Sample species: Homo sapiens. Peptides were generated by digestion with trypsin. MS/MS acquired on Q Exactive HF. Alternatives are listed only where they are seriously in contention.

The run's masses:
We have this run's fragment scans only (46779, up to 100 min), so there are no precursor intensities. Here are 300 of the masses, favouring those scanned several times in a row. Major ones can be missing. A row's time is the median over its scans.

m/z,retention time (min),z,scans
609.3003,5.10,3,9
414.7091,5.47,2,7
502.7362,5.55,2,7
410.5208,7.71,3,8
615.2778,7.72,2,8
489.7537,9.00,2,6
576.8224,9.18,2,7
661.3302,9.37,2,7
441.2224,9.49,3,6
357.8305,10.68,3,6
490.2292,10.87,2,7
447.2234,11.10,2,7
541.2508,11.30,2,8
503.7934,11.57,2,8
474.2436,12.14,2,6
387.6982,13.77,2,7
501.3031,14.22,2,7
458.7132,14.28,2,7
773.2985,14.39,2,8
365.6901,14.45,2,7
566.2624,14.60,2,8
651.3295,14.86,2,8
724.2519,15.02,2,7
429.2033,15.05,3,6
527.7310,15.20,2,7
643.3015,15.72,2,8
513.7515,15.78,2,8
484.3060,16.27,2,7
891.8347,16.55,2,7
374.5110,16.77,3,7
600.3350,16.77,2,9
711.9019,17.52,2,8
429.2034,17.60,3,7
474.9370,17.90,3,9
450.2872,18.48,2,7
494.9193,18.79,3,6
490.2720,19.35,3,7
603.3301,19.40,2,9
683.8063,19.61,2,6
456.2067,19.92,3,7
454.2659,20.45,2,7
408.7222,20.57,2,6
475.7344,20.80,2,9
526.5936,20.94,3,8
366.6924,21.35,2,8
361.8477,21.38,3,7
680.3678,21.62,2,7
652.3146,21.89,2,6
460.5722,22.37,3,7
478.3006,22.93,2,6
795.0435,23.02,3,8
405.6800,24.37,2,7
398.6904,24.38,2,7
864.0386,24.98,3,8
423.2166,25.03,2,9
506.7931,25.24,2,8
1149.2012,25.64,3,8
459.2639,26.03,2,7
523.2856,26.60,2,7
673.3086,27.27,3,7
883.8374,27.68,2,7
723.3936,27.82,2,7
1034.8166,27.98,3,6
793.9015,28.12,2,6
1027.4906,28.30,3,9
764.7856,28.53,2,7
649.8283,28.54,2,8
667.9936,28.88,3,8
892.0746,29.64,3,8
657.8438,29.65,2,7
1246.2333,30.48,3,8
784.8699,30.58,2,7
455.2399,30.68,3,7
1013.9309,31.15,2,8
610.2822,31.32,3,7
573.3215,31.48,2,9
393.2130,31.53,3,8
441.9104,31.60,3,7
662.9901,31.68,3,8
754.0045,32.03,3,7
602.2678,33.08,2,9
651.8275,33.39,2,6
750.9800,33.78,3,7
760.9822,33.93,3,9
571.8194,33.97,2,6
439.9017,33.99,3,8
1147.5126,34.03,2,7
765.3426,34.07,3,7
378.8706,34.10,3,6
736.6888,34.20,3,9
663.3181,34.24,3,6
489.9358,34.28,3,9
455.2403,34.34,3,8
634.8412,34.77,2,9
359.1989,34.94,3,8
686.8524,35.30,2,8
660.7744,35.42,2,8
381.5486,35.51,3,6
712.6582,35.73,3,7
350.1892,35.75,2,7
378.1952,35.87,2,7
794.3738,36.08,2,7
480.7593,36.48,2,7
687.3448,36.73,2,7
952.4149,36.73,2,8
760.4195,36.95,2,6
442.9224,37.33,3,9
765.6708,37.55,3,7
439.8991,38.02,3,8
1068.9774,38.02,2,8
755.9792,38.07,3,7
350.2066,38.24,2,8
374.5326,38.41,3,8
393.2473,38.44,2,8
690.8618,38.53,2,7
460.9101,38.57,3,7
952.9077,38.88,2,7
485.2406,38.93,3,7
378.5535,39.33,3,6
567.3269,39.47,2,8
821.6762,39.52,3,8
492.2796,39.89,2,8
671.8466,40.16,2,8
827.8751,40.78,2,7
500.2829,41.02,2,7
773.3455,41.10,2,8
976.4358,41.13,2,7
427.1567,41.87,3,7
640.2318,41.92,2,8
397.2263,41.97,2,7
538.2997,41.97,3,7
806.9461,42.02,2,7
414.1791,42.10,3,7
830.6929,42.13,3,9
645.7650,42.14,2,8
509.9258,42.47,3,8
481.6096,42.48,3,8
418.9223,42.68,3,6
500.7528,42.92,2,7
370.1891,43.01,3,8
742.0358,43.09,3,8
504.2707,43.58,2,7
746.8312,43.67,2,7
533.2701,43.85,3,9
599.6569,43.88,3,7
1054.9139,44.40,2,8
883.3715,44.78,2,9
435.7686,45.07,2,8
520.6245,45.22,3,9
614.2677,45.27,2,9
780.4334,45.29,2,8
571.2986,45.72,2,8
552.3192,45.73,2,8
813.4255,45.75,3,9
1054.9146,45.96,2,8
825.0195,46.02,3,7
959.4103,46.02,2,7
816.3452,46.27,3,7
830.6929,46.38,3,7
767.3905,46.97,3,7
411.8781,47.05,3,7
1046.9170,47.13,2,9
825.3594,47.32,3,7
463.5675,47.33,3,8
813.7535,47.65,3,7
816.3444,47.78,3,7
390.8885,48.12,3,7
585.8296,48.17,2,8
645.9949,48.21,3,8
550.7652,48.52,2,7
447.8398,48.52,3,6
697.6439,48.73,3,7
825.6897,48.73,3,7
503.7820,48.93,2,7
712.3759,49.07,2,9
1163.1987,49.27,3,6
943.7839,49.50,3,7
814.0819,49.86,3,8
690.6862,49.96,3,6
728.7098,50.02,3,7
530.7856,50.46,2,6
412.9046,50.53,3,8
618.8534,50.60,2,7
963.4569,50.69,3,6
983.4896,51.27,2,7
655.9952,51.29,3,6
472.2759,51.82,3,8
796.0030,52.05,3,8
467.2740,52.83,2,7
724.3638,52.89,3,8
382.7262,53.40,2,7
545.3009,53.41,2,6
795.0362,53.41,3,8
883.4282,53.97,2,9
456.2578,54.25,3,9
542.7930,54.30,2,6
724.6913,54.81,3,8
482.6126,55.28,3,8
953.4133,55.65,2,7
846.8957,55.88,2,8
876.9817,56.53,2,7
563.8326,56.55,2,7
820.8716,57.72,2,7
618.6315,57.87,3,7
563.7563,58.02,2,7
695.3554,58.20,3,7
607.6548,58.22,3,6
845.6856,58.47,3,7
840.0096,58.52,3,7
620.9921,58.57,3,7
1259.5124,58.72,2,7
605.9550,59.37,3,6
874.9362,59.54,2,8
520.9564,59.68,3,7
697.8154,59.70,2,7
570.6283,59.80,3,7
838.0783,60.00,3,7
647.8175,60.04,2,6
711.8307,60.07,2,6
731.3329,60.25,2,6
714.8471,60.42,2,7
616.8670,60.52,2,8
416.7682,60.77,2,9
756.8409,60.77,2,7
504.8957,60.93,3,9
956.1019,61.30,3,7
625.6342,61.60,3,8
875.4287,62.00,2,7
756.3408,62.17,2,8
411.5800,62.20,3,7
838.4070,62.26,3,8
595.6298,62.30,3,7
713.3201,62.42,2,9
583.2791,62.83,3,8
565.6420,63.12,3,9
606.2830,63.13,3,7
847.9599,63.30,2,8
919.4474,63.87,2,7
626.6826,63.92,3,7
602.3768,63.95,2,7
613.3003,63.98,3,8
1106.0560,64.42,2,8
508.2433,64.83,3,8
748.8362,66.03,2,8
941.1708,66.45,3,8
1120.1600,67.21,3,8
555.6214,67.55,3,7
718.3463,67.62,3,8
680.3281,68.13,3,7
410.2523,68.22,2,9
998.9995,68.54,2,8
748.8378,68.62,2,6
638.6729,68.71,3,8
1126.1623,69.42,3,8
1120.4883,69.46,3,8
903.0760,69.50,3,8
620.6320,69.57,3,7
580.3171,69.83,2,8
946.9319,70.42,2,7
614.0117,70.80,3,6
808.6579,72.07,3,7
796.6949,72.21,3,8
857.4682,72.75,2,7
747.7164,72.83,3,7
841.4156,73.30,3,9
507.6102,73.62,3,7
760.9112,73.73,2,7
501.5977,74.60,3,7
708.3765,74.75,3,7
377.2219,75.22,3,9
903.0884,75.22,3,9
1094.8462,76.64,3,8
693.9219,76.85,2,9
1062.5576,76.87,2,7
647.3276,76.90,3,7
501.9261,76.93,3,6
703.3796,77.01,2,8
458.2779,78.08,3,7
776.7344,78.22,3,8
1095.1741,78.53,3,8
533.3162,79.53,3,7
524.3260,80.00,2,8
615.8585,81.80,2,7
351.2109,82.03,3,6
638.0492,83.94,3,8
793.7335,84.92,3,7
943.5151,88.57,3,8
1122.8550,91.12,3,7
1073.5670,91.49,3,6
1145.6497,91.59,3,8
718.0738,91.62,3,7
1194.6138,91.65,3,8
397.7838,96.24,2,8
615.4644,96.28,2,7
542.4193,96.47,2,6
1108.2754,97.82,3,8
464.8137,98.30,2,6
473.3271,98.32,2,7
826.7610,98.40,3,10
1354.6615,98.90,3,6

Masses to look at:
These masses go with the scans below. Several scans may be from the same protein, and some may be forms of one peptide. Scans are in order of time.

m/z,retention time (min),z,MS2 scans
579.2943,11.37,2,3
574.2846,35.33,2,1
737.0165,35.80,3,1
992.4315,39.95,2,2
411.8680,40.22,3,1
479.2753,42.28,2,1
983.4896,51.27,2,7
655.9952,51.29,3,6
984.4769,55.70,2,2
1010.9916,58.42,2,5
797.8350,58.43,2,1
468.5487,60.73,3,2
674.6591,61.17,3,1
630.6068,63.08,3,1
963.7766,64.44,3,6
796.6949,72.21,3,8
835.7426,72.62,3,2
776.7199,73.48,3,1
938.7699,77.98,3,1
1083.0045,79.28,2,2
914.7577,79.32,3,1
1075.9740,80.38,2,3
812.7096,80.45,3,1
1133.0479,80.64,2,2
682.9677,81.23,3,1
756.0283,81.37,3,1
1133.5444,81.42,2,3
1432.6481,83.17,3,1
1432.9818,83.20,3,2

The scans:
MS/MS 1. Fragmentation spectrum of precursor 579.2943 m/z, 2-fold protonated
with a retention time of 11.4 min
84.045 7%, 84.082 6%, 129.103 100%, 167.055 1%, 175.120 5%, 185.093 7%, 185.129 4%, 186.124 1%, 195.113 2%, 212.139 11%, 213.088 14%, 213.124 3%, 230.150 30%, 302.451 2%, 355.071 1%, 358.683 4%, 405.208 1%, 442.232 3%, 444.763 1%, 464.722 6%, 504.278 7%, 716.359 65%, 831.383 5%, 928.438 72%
Assignments: 84.082 -> imm(K-NH3), 175.120 -> y1, 185.093 -> internal PD-CO, 212.139 -> b2-H2O, 213.088 -> internal PD, 213.124 -> b2-NH3, 230.150 -> b2, 358.683 -> y5²⁺, 442.232 -> b4, 464.722 -> y7²⁺, 716.359 -> y5, 831.383 -> y6, 928.438 -> y7
Best match: KTPDWFAHR 30% / another sequence or form 70%

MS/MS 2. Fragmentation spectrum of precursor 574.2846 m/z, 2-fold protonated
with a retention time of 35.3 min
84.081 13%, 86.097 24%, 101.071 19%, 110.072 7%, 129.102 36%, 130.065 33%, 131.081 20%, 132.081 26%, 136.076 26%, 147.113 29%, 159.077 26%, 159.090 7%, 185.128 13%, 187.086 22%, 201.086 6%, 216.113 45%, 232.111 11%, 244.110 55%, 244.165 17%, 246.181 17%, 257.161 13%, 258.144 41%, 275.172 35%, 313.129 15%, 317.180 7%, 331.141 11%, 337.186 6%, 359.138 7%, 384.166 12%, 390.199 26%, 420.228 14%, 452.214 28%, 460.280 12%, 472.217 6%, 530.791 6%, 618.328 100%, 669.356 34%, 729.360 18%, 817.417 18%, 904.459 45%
Assignments: 84.081 -> imm(K-NH3), 86.097 -> imm(L/I), 101.071 -> imm(Q), 129.102 -> y1-H2O, 131.081 -> internal SA-CO, 147.113 -> y1, 159.077 -> internal SA, 159.090 -> imm(W), 216.113 -> a2, 244.110 -> b2, 313.129 -> b3-H2O, 331.141 -> b3, 359.138 -> internal PTC[+57.0215], 384.166 -> b4-H2O, 420.228 -> y3, 618.328 -> y5, 729.360 -> y6-NH3, 817.417 -> y7, 904.459 -> y8
Best match: GWSAQPTC[+57.0215]IK 99%

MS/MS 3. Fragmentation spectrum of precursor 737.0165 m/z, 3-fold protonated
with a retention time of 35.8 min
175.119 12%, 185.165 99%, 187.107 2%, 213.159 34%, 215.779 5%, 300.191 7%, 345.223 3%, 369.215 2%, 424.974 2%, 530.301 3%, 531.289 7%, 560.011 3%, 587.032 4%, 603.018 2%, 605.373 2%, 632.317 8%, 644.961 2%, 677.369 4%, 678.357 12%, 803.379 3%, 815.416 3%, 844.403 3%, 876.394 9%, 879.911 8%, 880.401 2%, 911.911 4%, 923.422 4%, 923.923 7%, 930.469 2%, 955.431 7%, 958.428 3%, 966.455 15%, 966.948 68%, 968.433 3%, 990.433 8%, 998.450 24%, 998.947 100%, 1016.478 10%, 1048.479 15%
Assignments: 175.119 -> y1, 185.165 -> a2, 187.107 -> internal VS, 213.159 -> b2, 300.191 -> b3, 345.223 -> y3, 369.215 -> b4-H2O, 531.289 -> y5, 632.317 -> y10²⁺, 678.357 -> y6, 815.416 -> y7, 876.394 -> y14²⁺, 879.911 -> y15-CH4SO²⁺, 911.911 -> y15²⁺, 955.431 -> y16²⁺, 966.948 -> y17-CH4SO²⁺, 968.433 -> b17²⁺, 990.433 -> y17-NH3²⁺, 998.947 -> y17²⁺, 1016.478 -> y18-CH4SO²⁺, 1048.479 -> y18²⁺
Best match: IVSSAM[+15.9949]EPDREYHFGQ[+0.9840]AVR 95%

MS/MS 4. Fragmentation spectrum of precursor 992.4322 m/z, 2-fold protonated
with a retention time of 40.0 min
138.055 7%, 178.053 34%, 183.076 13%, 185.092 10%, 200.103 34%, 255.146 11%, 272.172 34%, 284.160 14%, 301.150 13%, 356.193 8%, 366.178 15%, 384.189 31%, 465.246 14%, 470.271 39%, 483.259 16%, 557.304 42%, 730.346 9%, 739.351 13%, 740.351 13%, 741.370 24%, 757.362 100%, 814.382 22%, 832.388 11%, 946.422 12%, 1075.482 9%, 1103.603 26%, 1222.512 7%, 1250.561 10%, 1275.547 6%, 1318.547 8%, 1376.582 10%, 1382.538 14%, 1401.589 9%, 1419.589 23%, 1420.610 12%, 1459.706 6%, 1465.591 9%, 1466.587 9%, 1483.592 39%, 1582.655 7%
Assignments: 183.076 -> b2-NH3, 185.092 -> internal SP, 200.103 -> b2, 255.146 -> y2-NH3, 272.172 -> y2, 301.150 -> b3, 356.193 -> y3-NH3, 384.189 -> b4-H2O, 470.271 -> y4, 483.259 -> b5-H2O, 557.304 -> y5, 757.362 -> y6-H2O, 814.382 -> y7-H2O, 832.388 -> y7, 1075.482 -> y9, 1222.512 -> y10, 1318.547 -> y11-CH4SO, 1382.538 -> y11, 1419.589 -> y12-CH4SO, 1465.591 -> y12-H2O, 1466.587 -> y12-H2O 13C, 1483.592 -> y12, 1582.655 -> y13
Best match: AQTTVTC[+57.0215]M[+15.9949]ENGW[+31.9898]SPTPR 90%

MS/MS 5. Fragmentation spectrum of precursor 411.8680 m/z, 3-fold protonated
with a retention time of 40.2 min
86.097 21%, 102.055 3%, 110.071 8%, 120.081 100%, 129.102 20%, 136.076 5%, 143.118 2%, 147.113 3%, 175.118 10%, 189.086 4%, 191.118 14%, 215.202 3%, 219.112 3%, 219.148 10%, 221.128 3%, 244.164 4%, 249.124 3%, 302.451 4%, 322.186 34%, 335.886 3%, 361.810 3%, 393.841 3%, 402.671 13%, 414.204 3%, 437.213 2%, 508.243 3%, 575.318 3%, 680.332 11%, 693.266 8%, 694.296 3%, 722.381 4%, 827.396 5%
Assignments: 120.081 -> imm(F), 175.118 -> y1, 189.086 -> internal ST, 191.118 -> a2, 219.112 -> b2, 221.128 -> internal TF-CO, 249.124 -> internal TF, 322.186 -> y2, 414.204 -> y6²⁺, 437.213 -> y3, 508.243 -> y8²⁺, 680.332 -> y5, 827.396 -> y6
Best match: FASTFDKN[+0.9840]FR 99%

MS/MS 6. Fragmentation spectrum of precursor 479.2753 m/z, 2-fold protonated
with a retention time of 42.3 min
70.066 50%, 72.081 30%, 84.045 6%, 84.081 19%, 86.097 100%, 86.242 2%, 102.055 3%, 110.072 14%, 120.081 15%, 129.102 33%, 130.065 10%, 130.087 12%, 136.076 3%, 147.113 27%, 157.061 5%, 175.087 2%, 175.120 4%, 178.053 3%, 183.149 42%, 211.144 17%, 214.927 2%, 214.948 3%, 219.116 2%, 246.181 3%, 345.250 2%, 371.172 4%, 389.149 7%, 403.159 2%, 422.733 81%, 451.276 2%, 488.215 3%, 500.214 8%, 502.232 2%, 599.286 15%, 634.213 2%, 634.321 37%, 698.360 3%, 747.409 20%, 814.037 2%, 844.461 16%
Assignments: 70.066 -> imm(P), 72.081 -> imm(V), 84.045 -> imm(E-H2O), 84.081 -> imm(K-NH3), 86.097 -> imm(L/I), 102.055 -> imm(E), 129.102 -> y1-H2O, 130.087 -> y1-NH3, 147.113 -> y1, 183.149 -> a2, 211.144 -> b2, 246.181 -> y2, 345.250 -> y3, 371.172 -> internal PIC[+57.0215], 389.149 -> internal C[+57.0215]EV, 422.733 -> y7²⁺, 488.215 -> internal C[+57.0215]EVV, 500.214 -> internal PIC[+57.0215]E, 502.232 -> internal IC[+57.0215]EV, 599.286 -> internal PIC[+57.0215]EV, 634.321 -> y5, 747.409 -> y6, 844.461 -> y7
Best match: IPIC[+57.0215]EVVK 99%

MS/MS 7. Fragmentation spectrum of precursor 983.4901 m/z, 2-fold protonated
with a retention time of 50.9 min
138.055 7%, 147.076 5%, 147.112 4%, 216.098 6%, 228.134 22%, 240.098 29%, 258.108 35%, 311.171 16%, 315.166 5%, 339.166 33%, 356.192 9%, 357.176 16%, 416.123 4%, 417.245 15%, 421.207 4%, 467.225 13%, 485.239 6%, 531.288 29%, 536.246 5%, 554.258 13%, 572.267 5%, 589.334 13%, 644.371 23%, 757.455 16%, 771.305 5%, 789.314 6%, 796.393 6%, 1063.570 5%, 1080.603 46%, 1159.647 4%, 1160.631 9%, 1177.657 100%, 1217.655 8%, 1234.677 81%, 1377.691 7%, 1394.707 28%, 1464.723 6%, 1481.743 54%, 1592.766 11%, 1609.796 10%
Assignments: 147.112 -> y1, 216.098 -> internal QS, 228.134 -> internal QV, 240.098 -> b2-H2O, 258.108 -> b2, 315.166 -> internal VQS, 339.166 -> b3-H2O, 356.192 -> internal QVQ, 357.176 -> b3, 417.245 -> y4, 421.207 -> internal PPPE, 467.225 -> b4-H2O, 485.239 -> b4, 531.288 -> y5, 554.258 -> b5-H2O, 572.267 -> b5, 589.334 -> y11²⁺, 644.371 -> y6, 757.455 -> y7, 771.305 -> b7-H2O, 789.314 -> b7, 796.393 -> y15-H2O²⁺, 1063.570 -> y10-NH3, 1080.603 -> y10, 1159.647 -> y11-H2O, 1160.631 -> y11-NH3, 1177.657 -> y11, 1217.655 -> y12-NH3, 1234.677 -> y12, 1377.691 -> y13-NH3, 1394.707 -> y13, 1464.723 -> y14-NH3, 1481.743 -> y14, 1592.766 -> y15-NH3, 1609.796 -> y15
Best match: EQVQSC[+57.0215]GPPPELLNGNVK 99%

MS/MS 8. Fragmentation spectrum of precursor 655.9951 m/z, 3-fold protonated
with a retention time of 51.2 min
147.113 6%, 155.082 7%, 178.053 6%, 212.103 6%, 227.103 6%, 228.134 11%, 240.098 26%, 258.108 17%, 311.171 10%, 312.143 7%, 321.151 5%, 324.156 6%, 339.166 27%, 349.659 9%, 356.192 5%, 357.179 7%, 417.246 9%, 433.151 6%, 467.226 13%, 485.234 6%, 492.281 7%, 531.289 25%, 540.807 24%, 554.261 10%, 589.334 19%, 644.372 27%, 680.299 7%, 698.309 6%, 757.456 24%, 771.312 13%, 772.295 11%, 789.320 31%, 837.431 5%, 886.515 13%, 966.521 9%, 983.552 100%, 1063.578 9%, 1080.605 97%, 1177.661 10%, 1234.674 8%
The same neutral mass as scan 7, in a different charge state and at about the same time. Recurring here: that scan's y4, y5, y6, y7, y10, y11, y11²⁺ and y12.
Assignments: 147.113 -> y1, 155.082 -> internal GP, 227.103 -> internal PE, 228.134 -> internal QV, 240.098 -> b2-H2O, 258.108 -> b2, 324.156 -> internal PPE, 339.166 -> b3-H2O, 356.192 -> internal QVQ, 357.179 -> b3, 417.246 -> y4, 433.151 -> internal QSC[+57.0215]G, 467.226 -> b4-H2O, 485.234 -> b4, 492.281 -> y9²⁺, 531.289 -> y5, 540.807 -> y10²⁺, 554.261 -> b5-H2O, 589.334 -> y11²⁺, 644.372 -> y6, 757.456 -> y7, 771.312 -> b7-H2O, 772.295 -> b7-NH3, 789.320 -> b7, 966.521 -> y9-NH3, 983.552 -> y9, 1063.578 -> y10-NH3, 1080.605 -> y10, 1177.661 -> y11, 1234.674 -> y12
Best match: EQVQSC[+57.0215]GPPPELLNGNVK 99%

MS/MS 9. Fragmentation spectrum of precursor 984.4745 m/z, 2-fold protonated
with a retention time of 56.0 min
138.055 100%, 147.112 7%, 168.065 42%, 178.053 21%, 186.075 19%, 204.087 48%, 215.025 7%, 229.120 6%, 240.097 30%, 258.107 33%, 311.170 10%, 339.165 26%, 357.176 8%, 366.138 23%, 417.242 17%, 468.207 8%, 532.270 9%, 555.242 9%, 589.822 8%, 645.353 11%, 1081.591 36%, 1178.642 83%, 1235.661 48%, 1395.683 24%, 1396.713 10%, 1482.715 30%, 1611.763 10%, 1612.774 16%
Compared with scan 7, the neutral mass is about 1.97 Da heavier. Recurring here: scan 7's b2, b3, y1 and y4. Shifted by that mass: scan 7's y15 to 1611.763.
Assignments: 147.112 -> y1, 229.120 -> internal VQ[+0.9840], 240.097 -> b2-H2O, 258.107 -> b2, 339.165 -> b3-H2O, 357.176 -> b3, 417.242 -> y4, 468.207 -> b4-H2O, 532.270 -> y5, 555.242 -> b5-H2O, 589.822 -> y11²⁺, 645.353 -> y6, 1081.591 -> y10, 1178.642 -> y11, 1235.661 -> y12, 1395.683 -> y13, 1482.715 -> y14, 1611.763 -> y15, 1612.774 -> y15 13C
Best match: EQVQ[+0.9840]SC[+57.0215]GPPPELLN[+0.9840]GNVK 98%

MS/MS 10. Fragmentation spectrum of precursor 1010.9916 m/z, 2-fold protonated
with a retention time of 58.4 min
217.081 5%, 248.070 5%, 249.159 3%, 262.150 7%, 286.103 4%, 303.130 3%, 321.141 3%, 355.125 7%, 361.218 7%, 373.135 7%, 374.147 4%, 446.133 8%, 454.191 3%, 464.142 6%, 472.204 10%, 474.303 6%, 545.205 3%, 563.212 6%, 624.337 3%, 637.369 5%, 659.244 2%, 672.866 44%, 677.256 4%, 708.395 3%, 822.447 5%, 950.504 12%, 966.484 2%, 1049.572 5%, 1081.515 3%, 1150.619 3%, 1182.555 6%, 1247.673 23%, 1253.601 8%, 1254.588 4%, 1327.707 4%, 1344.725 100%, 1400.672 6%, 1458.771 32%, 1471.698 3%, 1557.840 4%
Assignments: 217.081 -> b2, 248.070 -> internal SC[+57.0215], 262.150 -> y2, 286.103 -> b3-H2O, 361.218 -> y3, 374.147 -> internal C[+57.0215]VN, 446.133 -> b4-H2O, 464.142 -> b4, 474.303 -> y4, 545.205 -> b5-H2O, 563.212 -> b5, 624.337 -> y11²⁺, 637.369 -> y5, 659.244 -> b6-H2O, 672.866 -> y12²⁺, 677.256 -> b6, 822.447 -> y7, 950.504 -> y8, 1049.572 -> y9, 1150.619 -> y10, 1247.673 -> y11, 1327.707 -> y12-NH3, 1344.725 -> y12, 1458.771 -> y13, 1557.840 -> y14
Best match: DTSC[+57.0215]VNPPTVQNAYIVSR 99%

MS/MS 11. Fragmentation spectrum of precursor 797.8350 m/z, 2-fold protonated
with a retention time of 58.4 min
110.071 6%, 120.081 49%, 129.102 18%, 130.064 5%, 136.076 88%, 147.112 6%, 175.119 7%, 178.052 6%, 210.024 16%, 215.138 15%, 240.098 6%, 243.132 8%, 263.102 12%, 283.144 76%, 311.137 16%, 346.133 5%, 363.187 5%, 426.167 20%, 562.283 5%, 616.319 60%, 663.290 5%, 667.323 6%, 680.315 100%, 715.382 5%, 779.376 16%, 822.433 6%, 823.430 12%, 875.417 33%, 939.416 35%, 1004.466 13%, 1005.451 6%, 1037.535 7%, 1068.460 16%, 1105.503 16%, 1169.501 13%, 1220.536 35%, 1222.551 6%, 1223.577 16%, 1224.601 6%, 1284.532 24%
Assignments: 120.081 -> imm(F), 136.076 -> imm(Y), 175.119 -> y1, 263.102 -> internal FD, 283.144 -> a2, 311.137 -> b2, 426.167 -> b3, 616.319 -> y5-CH4SO, 663.290 -> y5-NH3, 680.315 -> y5, 779.376 -> y6, 875.417 -> y7-CH4SO, 939.416 -> y7, 1004.466 -> y8-CH4SO, 1068.460 -> y8, 1105.503 -> y9-CH4SO, 1169.501 -> y9, 1220.536 -> y10-CH4SO, 1284.532 -> y10
Best match: YFDTEC[+57.0215]VPM[+15.9949]NFR 99%

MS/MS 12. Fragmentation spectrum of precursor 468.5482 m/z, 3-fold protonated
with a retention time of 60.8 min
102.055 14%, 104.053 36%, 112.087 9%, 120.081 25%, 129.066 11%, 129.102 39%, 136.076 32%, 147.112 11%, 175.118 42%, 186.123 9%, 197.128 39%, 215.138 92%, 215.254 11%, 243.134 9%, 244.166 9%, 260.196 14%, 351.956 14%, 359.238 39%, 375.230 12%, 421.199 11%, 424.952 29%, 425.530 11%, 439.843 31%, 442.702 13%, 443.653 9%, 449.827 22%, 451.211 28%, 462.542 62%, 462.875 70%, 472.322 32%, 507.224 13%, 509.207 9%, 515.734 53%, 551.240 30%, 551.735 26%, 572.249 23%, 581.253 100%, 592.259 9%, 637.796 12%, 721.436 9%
Assignments: 102.055 -> a1, 104.053 -> imm(M), 112.087 -> imm(R-NH3), 136.076 -> imm(Y), 175.118 -> y1, 215.138 -> a2, 243.134 -> b2, 359.238 -> y3, 425.530 -> y10³⁺, 462.542 -> parent-H2O³⁺, 462.875 -> parent-NH3³⁺, 472.322 -> y4, 507.224 -> y8-NH3²⁺, 515.734 -> y8²⁺, 572.249 -> y9-H2O²⁺, 581.253 -> y9²⁺, 637.796 -> y10²⁺
Best match: EIMENYNIALR with a calcium ion in place of two protons (+37.947 Da) (unlocalised) 90%

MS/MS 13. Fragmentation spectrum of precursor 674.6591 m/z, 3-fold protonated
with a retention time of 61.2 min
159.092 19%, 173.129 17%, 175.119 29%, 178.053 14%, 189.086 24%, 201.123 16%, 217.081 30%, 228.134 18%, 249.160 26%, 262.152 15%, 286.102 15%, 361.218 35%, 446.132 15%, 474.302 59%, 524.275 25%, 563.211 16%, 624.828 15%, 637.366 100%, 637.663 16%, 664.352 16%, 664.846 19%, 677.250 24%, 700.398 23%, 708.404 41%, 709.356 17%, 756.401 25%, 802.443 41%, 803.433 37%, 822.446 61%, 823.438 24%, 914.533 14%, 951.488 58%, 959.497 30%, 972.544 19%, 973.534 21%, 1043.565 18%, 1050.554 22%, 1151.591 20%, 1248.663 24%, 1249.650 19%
Relative to scan 10, the neutral mass is about 0.99 Da heavier. Recurring here: that scan's b2, b5, b6, y2, y3, y4, y5 and y7. Shifted by that mass, divided by the ion's charge: that scan's y8 to 951.488, y9 to 1050.554, y10 to 1151.591, y11 to 1248.663, y11²⁺ to 624.828.
Assignments: 173.129 -> internal TV-CO, 175.119 -> y1, 189.086 -> a2, 201.123 -> internal TV, 217.081 -> b2, 262.152 -> y2, 286.102 -> b3-H2O, 361.218 -> y3, 446.132 -> b4-H2O, 474.302 -> y4, 563.211 -> b5, 624.828 -> y11²⁺, 637.366 -> y5, 664.352 -> y12-H2O²⁺, 664.846 -> y12-NH3²⁺, 677.250 -> b6, 708.404 -> y6, 822.446 -> y7, 951.488 -> y8, 1050.554 -> y9, 1151.591 -> y10, 1248.663 -> y11
Best match: DTSC[+57.0215]VNPPTVQ[+0.9840]NAYIVSR 95% / DTSC[+57.0215]VNPPTVQN[+0.9840]AYIVSR 5%
The site of the modification is ambiguous.

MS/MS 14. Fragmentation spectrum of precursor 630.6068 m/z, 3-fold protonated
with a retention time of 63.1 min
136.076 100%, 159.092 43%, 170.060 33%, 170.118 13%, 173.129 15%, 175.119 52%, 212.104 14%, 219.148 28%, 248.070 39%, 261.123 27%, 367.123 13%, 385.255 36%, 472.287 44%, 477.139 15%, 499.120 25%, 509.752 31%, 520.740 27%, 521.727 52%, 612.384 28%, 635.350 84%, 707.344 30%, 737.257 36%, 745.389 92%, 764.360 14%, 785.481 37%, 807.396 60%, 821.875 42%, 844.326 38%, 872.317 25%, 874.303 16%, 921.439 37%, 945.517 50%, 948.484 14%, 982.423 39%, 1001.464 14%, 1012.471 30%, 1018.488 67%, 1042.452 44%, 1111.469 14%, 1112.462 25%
Assignments: no assignments
Best match: unidentified

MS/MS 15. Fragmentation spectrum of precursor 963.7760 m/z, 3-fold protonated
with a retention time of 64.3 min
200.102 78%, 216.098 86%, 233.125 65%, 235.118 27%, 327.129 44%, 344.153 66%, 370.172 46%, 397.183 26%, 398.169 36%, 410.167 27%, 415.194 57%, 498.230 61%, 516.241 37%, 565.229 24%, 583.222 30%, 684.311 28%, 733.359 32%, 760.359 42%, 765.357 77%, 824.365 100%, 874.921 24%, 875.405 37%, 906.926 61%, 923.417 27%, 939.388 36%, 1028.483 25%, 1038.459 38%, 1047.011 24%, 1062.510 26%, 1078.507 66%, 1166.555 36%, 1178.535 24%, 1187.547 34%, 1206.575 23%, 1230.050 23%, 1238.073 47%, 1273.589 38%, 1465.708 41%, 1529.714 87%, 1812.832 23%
Assignments: no assignments
Best match: no peptide assigned

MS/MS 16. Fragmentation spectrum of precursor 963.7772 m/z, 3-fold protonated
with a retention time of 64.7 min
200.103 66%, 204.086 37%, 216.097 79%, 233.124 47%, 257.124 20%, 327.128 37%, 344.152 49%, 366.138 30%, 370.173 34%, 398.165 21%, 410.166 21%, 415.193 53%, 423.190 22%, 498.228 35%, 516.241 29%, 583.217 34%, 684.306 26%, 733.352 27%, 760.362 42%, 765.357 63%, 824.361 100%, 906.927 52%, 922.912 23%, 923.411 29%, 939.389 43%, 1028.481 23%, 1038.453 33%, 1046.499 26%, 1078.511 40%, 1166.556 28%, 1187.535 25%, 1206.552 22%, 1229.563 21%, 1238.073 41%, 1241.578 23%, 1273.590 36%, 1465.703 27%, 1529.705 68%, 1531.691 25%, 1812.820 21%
Assignments: 200.103 -> b2, 1229.563 -> y20²⁺
Best match: AQSAAC[+57.0215]M[+15.9949]EISLPVTTEENRENSYNR selected as M+3 45% / another sequence or form 55%

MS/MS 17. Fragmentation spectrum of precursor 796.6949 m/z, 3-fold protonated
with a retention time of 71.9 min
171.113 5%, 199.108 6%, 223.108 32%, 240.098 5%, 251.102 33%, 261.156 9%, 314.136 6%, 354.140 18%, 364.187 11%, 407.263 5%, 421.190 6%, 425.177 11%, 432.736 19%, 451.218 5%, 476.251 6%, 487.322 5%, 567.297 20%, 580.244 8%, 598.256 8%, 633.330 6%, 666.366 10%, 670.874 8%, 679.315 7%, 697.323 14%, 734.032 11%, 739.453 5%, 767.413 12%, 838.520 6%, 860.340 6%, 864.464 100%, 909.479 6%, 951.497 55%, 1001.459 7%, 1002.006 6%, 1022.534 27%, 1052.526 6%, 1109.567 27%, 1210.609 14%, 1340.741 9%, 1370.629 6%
Assignments: no assignments
Best match: no reliable match

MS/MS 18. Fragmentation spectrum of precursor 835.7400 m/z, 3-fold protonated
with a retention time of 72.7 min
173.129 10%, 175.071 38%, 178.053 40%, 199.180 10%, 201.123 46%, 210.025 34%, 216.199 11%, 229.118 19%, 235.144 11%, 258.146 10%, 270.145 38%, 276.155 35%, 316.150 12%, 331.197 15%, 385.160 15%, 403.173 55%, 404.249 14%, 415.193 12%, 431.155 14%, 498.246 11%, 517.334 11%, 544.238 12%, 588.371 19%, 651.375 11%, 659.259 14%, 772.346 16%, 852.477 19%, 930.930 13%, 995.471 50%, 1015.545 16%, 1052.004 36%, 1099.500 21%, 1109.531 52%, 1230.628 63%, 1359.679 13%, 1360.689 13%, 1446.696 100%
Assignments: 173.129 -> internal SI-CO, 175.071 -> b2, 201.123 -> internal SI, 229.118 -> internal ID, 258.146 -> y2-H2O, 270.145 -> b3-H2O, 276.155 -> y2, 316.150 -> internal SID, 404.249 -> y3, 415.193 -> internal N[-17.0265]GFI, 431.155 -> internal EN[-17.0265]GF, 517.334 -> y4, 588.371 -> y5, 852.477 -> y7, 995.471 -> y17²⁺, 1015.545 -> y8, 1052.004 -> y18²⁺, 1109.531 -> y19²⁺, 1230.628 -> y10, 1359.679 -> y11, 1360.689 -> y11 13C, 1446.696 -> y12
Best match: SSIDIEN[-17.0265]GFISESQYTYALKEK 70% / another sequence or form 30%

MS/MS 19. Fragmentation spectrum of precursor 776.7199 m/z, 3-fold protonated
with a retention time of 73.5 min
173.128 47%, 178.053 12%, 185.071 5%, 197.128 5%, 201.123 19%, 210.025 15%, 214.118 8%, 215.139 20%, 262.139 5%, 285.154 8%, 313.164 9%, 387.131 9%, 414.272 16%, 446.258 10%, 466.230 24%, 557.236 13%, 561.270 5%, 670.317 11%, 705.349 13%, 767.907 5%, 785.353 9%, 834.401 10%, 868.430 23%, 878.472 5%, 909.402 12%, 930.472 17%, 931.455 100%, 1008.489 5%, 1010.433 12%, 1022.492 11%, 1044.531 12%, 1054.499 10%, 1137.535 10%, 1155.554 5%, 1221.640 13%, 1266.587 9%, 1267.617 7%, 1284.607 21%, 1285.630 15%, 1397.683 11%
Assignments: 173.128 -> a2, 197.128 -> internal IT-H2O, 201.123 -> b2, 215.139 -> internal IT, 262.139 -> y2, 387.131 -> internal PQ[+0.9840]C[+57.0215], 446.258 -> y4, 466.230 -> y8²⁺, 557.236 -> internal PQ[+0.9840]C[+57.0215]VA, 670.317 -> internal PQ[+0.9840]C[+57.0215]VAI, 705.349 -> y6, 834.401 -> y7, 868.430 -> b8, 931.455 -> y8, 1044.531 -> y9, 1054.499 -> b9, 1137.535 -> b10-H2O, 1155.554 -> b10, 1266.587 -> b11-H2O, 1284.607 -> b11, 1397.683 -> b12
Best match: SITC[+57.0215]IHGVWTQ[+0.9840]LPQ[+0.9840]C[+57.0215]VAIDK 98%

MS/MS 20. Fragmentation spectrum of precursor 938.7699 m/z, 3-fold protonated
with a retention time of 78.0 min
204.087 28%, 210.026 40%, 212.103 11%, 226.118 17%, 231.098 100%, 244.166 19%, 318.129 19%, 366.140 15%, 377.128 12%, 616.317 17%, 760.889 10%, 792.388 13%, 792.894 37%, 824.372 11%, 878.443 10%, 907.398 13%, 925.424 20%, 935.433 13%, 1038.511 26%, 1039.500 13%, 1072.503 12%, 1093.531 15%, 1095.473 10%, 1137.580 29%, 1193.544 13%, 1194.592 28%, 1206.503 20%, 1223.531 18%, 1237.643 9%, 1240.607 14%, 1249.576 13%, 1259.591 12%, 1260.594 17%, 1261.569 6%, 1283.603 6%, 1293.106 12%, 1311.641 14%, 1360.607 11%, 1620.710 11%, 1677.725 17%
Assignments: 212.103 -> internal PN, 231.098 -> y2, 318.129 -> y3, 377.128 -> b3-H2O, 824.372 -> b7, 907.398 -> b8-H2O, 925.424 -> b8, 935.433 -> y8, 1038.511 -> b9, 1095.473 -> y9, 1137.580 -> b10, 1194.592 -> b11, 1206.503 -> y10-NH3, 1223.531 -> y10, 1283.603 -> b23-H2O²⁺, 1620.710 -> y14, 1677.725 -> y15
Best match: FSC[+57.0215]KPGFTIVGPNSVQC[+57.0215]YHFGLSPD 90%

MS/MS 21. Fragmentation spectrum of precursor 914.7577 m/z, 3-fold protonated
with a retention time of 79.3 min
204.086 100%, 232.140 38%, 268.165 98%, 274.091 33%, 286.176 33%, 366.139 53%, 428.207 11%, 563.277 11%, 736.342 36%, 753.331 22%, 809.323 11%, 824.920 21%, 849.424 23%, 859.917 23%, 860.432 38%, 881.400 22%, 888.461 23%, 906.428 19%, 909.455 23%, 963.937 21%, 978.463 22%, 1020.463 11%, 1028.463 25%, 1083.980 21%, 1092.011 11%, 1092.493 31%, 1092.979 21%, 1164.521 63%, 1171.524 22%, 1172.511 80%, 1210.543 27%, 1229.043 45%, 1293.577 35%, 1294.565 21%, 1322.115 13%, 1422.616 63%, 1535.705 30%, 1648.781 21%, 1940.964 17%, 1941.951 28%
Assignments: 232.140 -> y2, 268.165 -> b3-H2O, 286.176 -> b3, 736.342 -> y6, 849.424 -> y7, 906.428 -> y15²⁺, 963.937 -> y16²⁺, 978.463 -> y8, 1028.463 -> y17²⁺, 1083.980 -> y18-NH3²⁺, 1092.493 -> y18²⁺, 1164.521 -> y10, 1172.511 -> y19²⁺, 1229.043 -> y20²⁺, 1293.577 -> y11, 1322.115 -> y22²⁺, 1422.616 -> y12, 1535.705 -> y13, 1648.781 -> y14
Best match: VSVLC[+57.0215]QEN[+0.9840]YLIQ[+0.9840]EGEEITC[+57.0215]KDGR 98%

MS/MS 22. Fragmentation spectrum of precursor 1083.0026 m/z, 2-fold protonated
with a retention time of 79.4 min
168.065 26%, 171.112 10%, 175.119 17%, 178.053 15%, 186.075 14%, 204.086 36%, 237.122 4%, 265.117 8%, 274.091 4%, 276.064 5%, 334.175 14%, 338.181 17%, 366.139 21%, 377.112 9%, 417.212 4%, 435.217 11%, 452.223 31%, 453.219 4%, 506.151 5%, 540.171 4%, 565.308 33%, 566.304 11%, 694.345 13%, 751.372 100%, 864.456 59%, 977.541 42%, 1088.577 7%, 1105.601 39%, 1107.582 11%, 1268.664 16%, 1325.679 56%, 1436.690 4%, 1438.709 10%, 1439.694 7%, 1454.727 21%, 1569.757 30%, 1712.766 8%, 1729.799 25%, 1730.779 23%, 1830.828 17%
Assignments: 171.112 -> b2, 175.119 -> y1, 237.122 -> internal YT-CO, 265.117 -> internal YT, 276.064 -> internal C[+57.0215]N[+0.9840], 334.175 -> b3, 338.181 -> y2, 377.112 -> internal TC[+57.0215]N[+0.9840], 417.212 -> b4-H2O, 435.217 -> b4, 452.223 -> y3, 506.151 -> internal TC[+57.0215]N[+0.9840]E, 540.171 -> internal YTC[+57.0215]N[+0.9840], 565.308 -> y4, 694.345 -> y5, 751.372 -> y6, 864.456 -> y7, 977.541 -> y8, 1088.577 -> y9-NH3, 1105.601 -> y9, 1268.664 -> y10, 1325.679 -> y11, 1454.727 -> y12, 1569.757 -> y13, 1712.766 -> b15, 1729.799 -> y14, 1830.828 -> y15
Best match: AVYTC[+57.0215]N[+0.9840]EGYQLLGEINYR selected as M+1 90%

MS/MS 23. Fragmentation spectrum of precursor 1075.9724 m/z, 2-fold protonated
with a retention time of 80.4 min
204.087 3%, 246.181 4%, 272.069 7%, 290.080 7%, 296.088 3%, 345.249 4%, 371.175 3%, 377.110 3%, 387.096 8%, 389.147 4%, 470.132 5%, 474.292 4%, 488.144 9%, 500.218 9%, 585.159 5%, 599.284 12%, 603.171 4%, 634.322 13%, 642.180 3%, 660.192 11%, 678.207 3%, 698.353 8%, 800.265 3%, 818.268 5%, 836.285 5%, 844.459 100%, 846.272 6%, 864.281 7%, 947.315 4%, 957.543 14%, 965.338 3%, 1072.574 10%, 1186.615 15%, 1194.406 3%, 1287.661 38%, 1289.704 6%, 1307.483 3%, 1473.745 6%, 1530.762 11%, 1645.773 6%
Compared with scan 6, the neutral mass is about 1193.39 Da heavier. Shared peaks include that scan's y2, y3, y5 and y7.
Assignments: 246.181 -> y2, 272.069 -> b2-H2O, 290.080 -> b2, 345.249 -> y3, 371.175 -> internal PIC[+57.0215], 377.110 -> a3, 387.096 -> b3-H2O, 389.147 -> internal C[+57.0215]EV, 474.292 -> y4, 488.144 -> b4-H2O, 500.218 -> internal PIC[+57.0215]E, 599.284 -> internal PIC[+57.0215]EV, 603.171 -> b5-H2O, 634.322 -> y5, 660.192 -> b6-H2O, 678.207 -> b6, 698.353 -> internal PIC[+57.0215]EVV, 836.285 -> a7, 844.459 -> y7, 846.272 -> b7-H2O, 864.281 -> b7, 947.315 -> b8-H2O, 957.543 -> y8, 965.338 -> b8, 1072.574 -> y9, 1186.615 -> y10, 1194.406 -> b10, 1287.661 -> y11, 1307.483 -> b11, 1473.745 -> y12, 1530.762 -> y13, 1645.773 -> y14
Best match: EC[+57.0215]DTDGWTNDIPIC[+57.0215]EVVK 99%

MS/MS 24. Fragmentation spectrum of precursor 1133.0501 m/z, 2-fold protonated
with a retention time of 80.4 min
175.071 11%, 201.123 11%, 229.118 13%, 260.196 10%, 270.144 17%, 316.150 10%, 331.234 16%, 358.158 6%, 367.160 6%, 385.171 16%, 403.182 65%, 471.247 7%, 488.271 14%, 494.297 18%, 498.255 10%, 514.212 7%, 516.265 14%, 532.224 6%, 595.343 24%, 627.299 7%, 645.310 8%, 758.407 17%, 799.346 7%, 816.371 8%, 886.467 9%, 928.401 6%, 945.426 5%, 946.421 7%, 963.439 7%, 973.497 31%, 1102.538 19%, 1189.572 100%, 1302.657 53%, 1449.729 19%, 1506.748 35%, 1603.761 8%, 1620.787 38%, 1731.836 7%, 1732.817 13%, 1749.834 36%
Assignments: 175.071 -> b2, 201.123 -> internal SI, 229.118 -> internal ID, 260.196 -> y2, 270.144 -> b3-H2O, 316.150 -> internal SID, 331.234 -> y3, 358.158 -> internal DIE, 385.171 -> b4-H2O, 403.182 -> b4, 471.247 -> internal IDIE, 488.271 -> a5, 494.297 -> y4, 498.255 -> b5-H2O, 516.265 -> b5, 595.343 -> y5, 627.299 -> b6-H2O, 645.310 -> b6, 758.407 -> y6, 799.346 -> b8-NH3, 816.371 -> b8, 886.467 -> y7, 945.426 -> b9-H2O, 946.421 -> b9-NH3, 963.439 -> b9, 973.497 -> y8, 1102.538 -> y9, 1189.572 -> y10, 1302.657 -> y11, 1449.729 -> y12, 1506.748 -> y13, 1603.761 -> y14-NH3, 1620.787 -> y14, 1732.817 -> y15-NH3, 1749.834 -> y15
Best match: SSIDIENGFISESQYTYALK 99%

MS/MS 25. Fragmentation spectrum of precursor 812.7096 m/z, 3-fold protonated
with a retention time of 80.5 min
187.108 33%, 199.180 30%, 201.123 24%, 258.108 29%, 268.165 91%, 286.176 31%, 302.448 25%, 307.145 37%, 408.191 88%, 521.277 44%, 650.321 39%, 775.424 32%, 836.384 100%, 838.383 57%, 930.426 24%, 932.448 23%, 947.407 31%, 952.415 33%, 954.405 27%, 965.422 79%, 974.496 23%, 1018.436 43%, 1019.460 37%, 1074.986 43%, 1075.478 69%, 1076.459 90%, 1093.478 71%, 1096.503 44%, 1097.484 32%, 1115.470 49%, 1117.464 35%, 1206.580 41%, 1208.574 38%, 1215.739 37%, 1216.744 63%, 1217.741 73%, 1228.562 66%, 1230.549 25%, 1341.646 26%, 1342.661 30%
Assignments: 187.108 -> b2, 258.108 -> internal QE, 268.165 -> b3-H2O, 286.176 -> b3, 307.145 -> y2, 408.191 -> y3, 521.277 -> y4, 650.321 -> y5, 836.384 -> y7, 947.407 -> y8-H2O, 954.405 -> b8, 965.422 -> y8, 1075.478 -> y9-H2O, 1076.459 -> y9-NH3, 1093.478 -> y9, 1117.464 -> b9, 1206.580 -> y10, 1230.549 -> b10
Best match: VSVLC[+57.0215]QENYLIQEGEEITC[+57.0215]K + an aluminium ion in place of three protons (+23.958 Da) (site open) 90%

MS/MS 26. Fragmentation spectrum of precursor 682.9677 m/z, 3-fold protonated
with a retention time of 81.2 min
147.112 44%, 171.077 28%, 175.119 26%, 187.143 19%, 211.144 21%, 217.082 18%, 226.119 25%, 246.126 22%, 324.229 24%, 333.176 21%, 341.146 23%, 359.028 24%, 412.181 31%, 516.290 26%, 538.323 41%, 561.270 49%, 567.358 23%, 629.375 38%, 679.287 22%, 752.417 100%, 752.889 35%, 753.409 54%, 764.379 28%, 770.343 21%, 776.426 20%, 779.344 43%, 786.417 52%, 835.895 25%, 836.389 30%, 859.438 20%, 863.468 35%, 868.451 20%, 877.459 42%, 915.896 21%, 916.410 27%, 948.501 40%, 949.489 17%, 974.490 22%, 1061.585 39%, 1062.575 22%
Assignments: 147.112 -> y1, 217.082 -> b2, 333.176 -> y3, 561.270 -> y5, 679.287 -> y12²⁺, 770.343 -> y14-H2O²⁺, 779.344 -> y14²⁺, 835.895 -> y15²⁺, 859.438 -> y8, 915.896 -> y16²⁺
Best match: TDC[+57.0215]LSLPSFENAIPMGEK, carrying a calcium ion in place of two protons (+37.947 Da) at an undetermined site 40% / another sequence or form 60%

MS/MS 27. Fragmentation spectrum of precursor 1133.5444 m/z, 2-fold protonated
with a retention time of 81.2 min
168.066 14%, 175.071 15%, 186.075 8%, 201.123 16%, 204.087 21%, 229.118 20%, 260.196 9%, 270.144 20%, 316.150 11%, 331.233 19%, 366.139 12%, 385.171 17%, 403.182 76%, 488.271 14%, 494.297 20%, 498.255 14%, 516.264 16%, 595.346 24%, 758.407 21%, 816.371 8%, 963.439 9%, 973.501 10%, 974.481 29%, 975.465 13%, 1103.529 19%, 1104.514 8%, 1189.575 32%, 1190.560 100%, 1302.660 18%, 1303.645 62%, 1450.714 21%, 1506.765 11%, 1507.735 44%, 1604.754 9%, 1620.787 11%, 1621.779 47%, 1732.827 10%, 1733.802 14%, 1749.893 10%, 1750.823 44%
Compared with scan 24, the neutral mass is about 0.99 Da heavier. Shared peaks include scan 24's b5, b8, b9, y2, y3, y4, y5 and y6. Moved by the same mass: that scan's y8 to 974.481, y9 to 1103.529, y10 to 1190.560, y11 to 1303.645, y12 to 1450.714.
Assignments: 175.071 -> b2, 201.123 -> internal SI, 229.118 -> internal ID, 260.196 -> y2, 270.144 -> b3-H2O, 316.150 -> internal SID, 331.233 -> y3, 385.171 -> b4-H2O, 403.182 -> b4, 488.271 -> a5, 494.297 -> y4, 498.255 -> b5-H2O, 516.264 -> b5, 595.346 -> y5, 758.407 -> y6, 816.371 -> b8, 963.439 -> b9, 974.481 -> y8, 1103.529 -> y9, 1190.560 -> y10, 1303.645 -> y11, 1450.714 -> y12, 1507.735 -> y13, 1604.754 -> y14-NH3, 1621.779 -> y14, 1732.827 -> y15-H2O, 1733.802 -> y15-NH3, 1750.823 -> y15
Best match: SSIDIENGFISESQ[+0.9840]YTYALK 95%

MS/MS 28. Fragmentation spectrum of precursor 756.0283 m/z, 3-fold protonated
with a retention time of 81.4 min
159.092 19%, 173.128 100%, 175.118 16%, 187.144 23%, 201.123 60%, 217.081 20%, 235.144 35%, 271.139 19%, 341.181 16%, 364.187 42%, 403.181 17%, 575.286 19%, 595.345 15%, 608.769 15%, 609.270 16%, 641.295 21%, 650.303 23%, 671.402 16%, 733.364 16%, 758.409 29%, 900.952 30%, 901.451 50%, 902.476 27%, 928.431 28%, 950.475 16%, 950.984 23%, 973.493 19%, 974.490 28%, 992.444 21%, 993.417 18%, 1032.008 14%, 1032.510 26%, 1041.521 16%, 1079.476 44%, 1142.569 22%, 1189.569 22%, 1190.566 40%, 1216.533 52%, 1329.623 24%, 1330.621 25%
Assignments: 403.181 -> b4, 595.345 -> y5, 758.409 -> y6, 974.490 -> y8, 1190.566 -> y10
Best match: SSIDIENGFISESQ[+0.9840]YTYALK 50% / SSIDIEN[+0.9840]GFISESQYTYALK 35% / another sequence or form 15%
The site of the modification is ambiguous.

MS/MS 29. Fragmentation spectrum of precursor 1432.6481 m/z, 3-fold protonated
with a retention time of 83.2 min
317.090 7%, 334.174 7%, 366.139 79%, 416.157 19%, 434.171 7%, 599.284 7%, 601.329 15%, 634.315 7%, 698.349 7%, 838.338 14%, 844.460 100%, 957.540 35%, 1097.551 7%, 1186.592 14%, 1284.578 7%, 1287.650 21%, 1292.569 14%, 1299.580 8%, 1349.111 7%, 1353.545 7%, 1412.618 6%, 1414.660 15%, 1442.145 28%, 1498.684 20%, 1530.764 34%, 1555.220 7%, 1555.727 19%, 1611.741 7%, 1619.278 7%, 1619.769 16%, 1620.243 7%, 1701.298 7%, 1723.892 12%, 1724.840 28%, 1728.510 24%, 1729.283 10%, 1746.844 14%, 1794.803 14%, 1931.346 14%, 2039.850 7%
Assignments: 334.174 -> b3, 599.284 -> internal PIC[+57.0215]EV, 634.315 -> y5, 698.349 -> internal PIC[+57.0215]EVV, 838.338 -> b7, 844.460 -> y7, 957.540 -> y8, 1186.592 -> y10, 1287.650 -> y11, 1292.569 -> y21²⁺, 1299.580 -> b11, 1349.111 -> y22²⁺, 1442.145 -> y24²⁺, 1498.684 -> y25²⁺, 1530.764 -> y13, 1555.220 -> y26²⁺, 1555.727 -> y26²⁺ 13C, 1619.278 -> y27²⁺, 1619.769 -> y27²⁺ 13C, 1729.283 -> y29²⁺, 1746.844 -> y15
Best match: AVYTC[+57.0215]NEGYQLLGEINYREC[+57.0215]DTDGWTNDIPIC[+57.0215]EVVK selected as M+1 75% / AVYTC[+57.0215]NEGYQ[+0.9840]LLGEINYREC[+57.0215]DTDGWTNDIPIC[+57.0215]EVVK 10% / another sequence or form 15%
Deamidation and a 13C precursor both add about 1 Da.

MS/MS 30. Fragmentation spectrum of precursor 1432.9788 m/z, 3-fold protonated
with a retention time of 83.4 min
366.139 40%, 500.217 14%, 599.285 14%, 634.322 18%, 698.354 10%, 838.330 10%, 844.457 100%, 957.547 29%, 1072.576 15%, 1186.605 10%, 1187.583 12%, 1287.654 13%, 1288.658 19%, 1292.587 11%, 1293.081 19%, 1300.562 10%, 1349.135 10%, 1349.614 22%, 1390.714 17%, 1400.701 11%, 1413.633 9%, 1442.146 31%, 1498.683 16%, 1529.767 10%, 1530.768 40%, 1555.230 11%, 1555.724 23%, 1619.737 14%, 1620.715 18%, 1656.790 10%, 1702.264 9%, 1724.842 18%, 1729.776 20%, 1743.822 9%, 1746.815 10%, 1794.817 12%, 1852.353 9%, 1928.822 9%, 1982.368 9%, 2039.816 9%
Assignments: 500.217 -> internal PIC[+57.0215]E, 599.285 -> internal PIC[+57.0215]EV, 634.322 -> y5, 698.354 -> internal PIC[+57.0215]EVV, 838.330 -> b7, 844.457 -> y7, 957.547 -> y8, 1072.576 -> y9, 1186.605 -> y10, 1287.654 -> y11, 1288.658 -> y11 13C, 1292.587 -> y21²⁺, 1293.081 -> y21²⁺ 13C, 1300.562 -> b11, 1349.135 -> y22²⁺, 1413.633 -> b12, 1442.146 -> y24²⁺, 1498.683 -> y25²⁺, 1530.768 -> y13, 1555.230 -> y26²⁺, 1555.724 -> y26²⁺ 13C, 1619.737 -> y27²⁺, 1729.776 -> y29²⁺, 1746.815 -> y15
Best match: AVYTC[+57.0215]NEGYQ[+0.9840]LLGEINYREC[+57.0215]DTDGWTNDIPIC[+57.0215]EVVK selected as M+1 85% / another sequence or form 15%

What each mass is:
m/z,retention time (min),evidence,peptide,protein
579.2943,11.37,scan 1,KTPDWFAHR (only a guess),-
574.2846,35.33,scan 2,GWSAQPTC[+57.0215]IK,CFH
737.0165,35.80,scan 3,IVSSAM[+15.9949]EPDREYHFGQ[+0.9840]AVR,CFH
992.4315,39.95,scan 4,AQTTVTC[+57.0215]M[+15.9949]ENGW[+31.9898]SPTPR,CFH
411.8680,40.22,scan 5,FASTFDKN[+0.9840]FR,SERPINA10
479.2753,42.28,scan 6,IPIC[+57.0215]EVVK,CFH
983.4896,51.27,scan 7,EQVQSC[+57.0215]GPPPELLNGNVK,CFH
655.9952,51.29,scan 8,EQVQSC[+57.0215]GPPPELLNGNVK,CFH
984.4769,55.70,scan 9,EQVQ[+0.9840]SC[+57.0215]GPPPELLN[+0.9840]GNVK,CFH
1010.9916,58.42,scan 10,DTSC[+57.0215]VNPPTVQNAYIVSR,CFH
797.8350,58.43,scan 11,YFDTEC[+57.0215]VPM[+15.9949]NFR,SERPINA10
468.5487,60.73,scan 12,EIMENYNIALR with a calcium ion in place of two protons (+37.947 Da) (unlocalised),CFH (or a close relative)
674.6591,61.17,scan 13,DTSC[+57.0215]VNPPTVQ[+0.9840]NAYIVSR (site uncertain),CFH
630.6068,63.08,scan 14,unknown,-
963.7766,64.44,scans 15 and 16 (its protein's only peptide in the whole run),AQSAAC[+57.0215]M[+15.9949]EISLPVTTEENRENSYNR selected as M+3 (only a guess),"STXBP5L, if the peptide is right (rests on one peptide)"
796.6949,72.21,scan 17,unknown,-
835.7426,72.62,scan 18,SSIDIEN[-17.0265]GFISESQYTYALKEK (uncertain),"CFH, if the peptide is right"
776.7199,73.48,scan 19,SITC[+57.0215]IHGVWTQ[+0.9840]LPQ[+0.9840]C[+57.0215]VAIDK,CFH
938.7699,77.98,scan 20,FSC[+57.0215]KPGFTIVGPNSVQC[+57.0215]YHFGLSPD,CFH
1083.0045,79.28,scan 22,AVYTC[+57.0215]N[+0.9840]EGYQLLGEINYR selected as M+1,CFH
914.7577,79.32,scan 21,VSVLC[+57.0215]QEN[+0.9840]YLIQ[+0.9840]EGEEITC[+57.0215]KDGR,CFH
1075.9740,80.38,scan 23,EC[+57.0215]DTDGWTNDIPIC[+57.0215]EVVK,CFH
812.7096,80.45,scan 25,VSVLC[+57.0215]QENYLIQEGEEITC[+57.0215]K with an aluminium ion in place of three protons (+23.958 Da); the site is not settled,CFH
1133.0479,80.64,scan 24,SSIDIENGFISESQYTYALK,CFH
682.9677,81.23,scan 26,TDC[+57.0215]LSLPSFENAIPMGEK with a calcium ion in place of two protons (+37.947 Da) (unlocalised) (only a guess),"CFH, if the peptide is right"
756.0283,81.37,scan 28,SSIDIENGFISESQ[+0.9840]YTYALK (only a guess),"CFH, if the peptide is right"
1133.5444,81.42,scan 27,SSIDIENGFISESQ[+0.9840]YTYALK,CFH
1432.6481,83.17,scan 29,AVYTC[+57.0215]NEGYQLLGEINYREC[+57.0215]DTDGWTNDIPIC[+57.0215]EVVK selected as M+1 (uncertain),CFH
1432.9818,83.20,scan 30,AVYTC[+57.0215]NEGYQ[+0.9840]LLGEINYREC[+57.0215]DTDGWTNDIPIC[+57.0215]EVVK selected as M+1,CFH

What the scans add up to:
- Scans 2, 3, 4, 6, 7, 8, 9, 10, 12, 13, 19, 20, 21, 22, 23, 24, 25, 27, 29 and 30: 15 peptides of Complement factor H (CFH, P08603). These scans cover residues 110-145, 157-175, 425-441, 451-470, 498-507, 595-619, 625-642, 730-749, 835-857, 1045-1062 and 1172-1182 of its 1231 residues. 1 of the peptides could also come from a close relative. Scans 18, 26 and 28 may belong here too.
- Scans 5 and 11: 2 peptides of Protein Z-dependent protease inhibitor (SERPINA10, Q9UK55). These scans cover residues 185-196 and 275-284 of its 444 residues.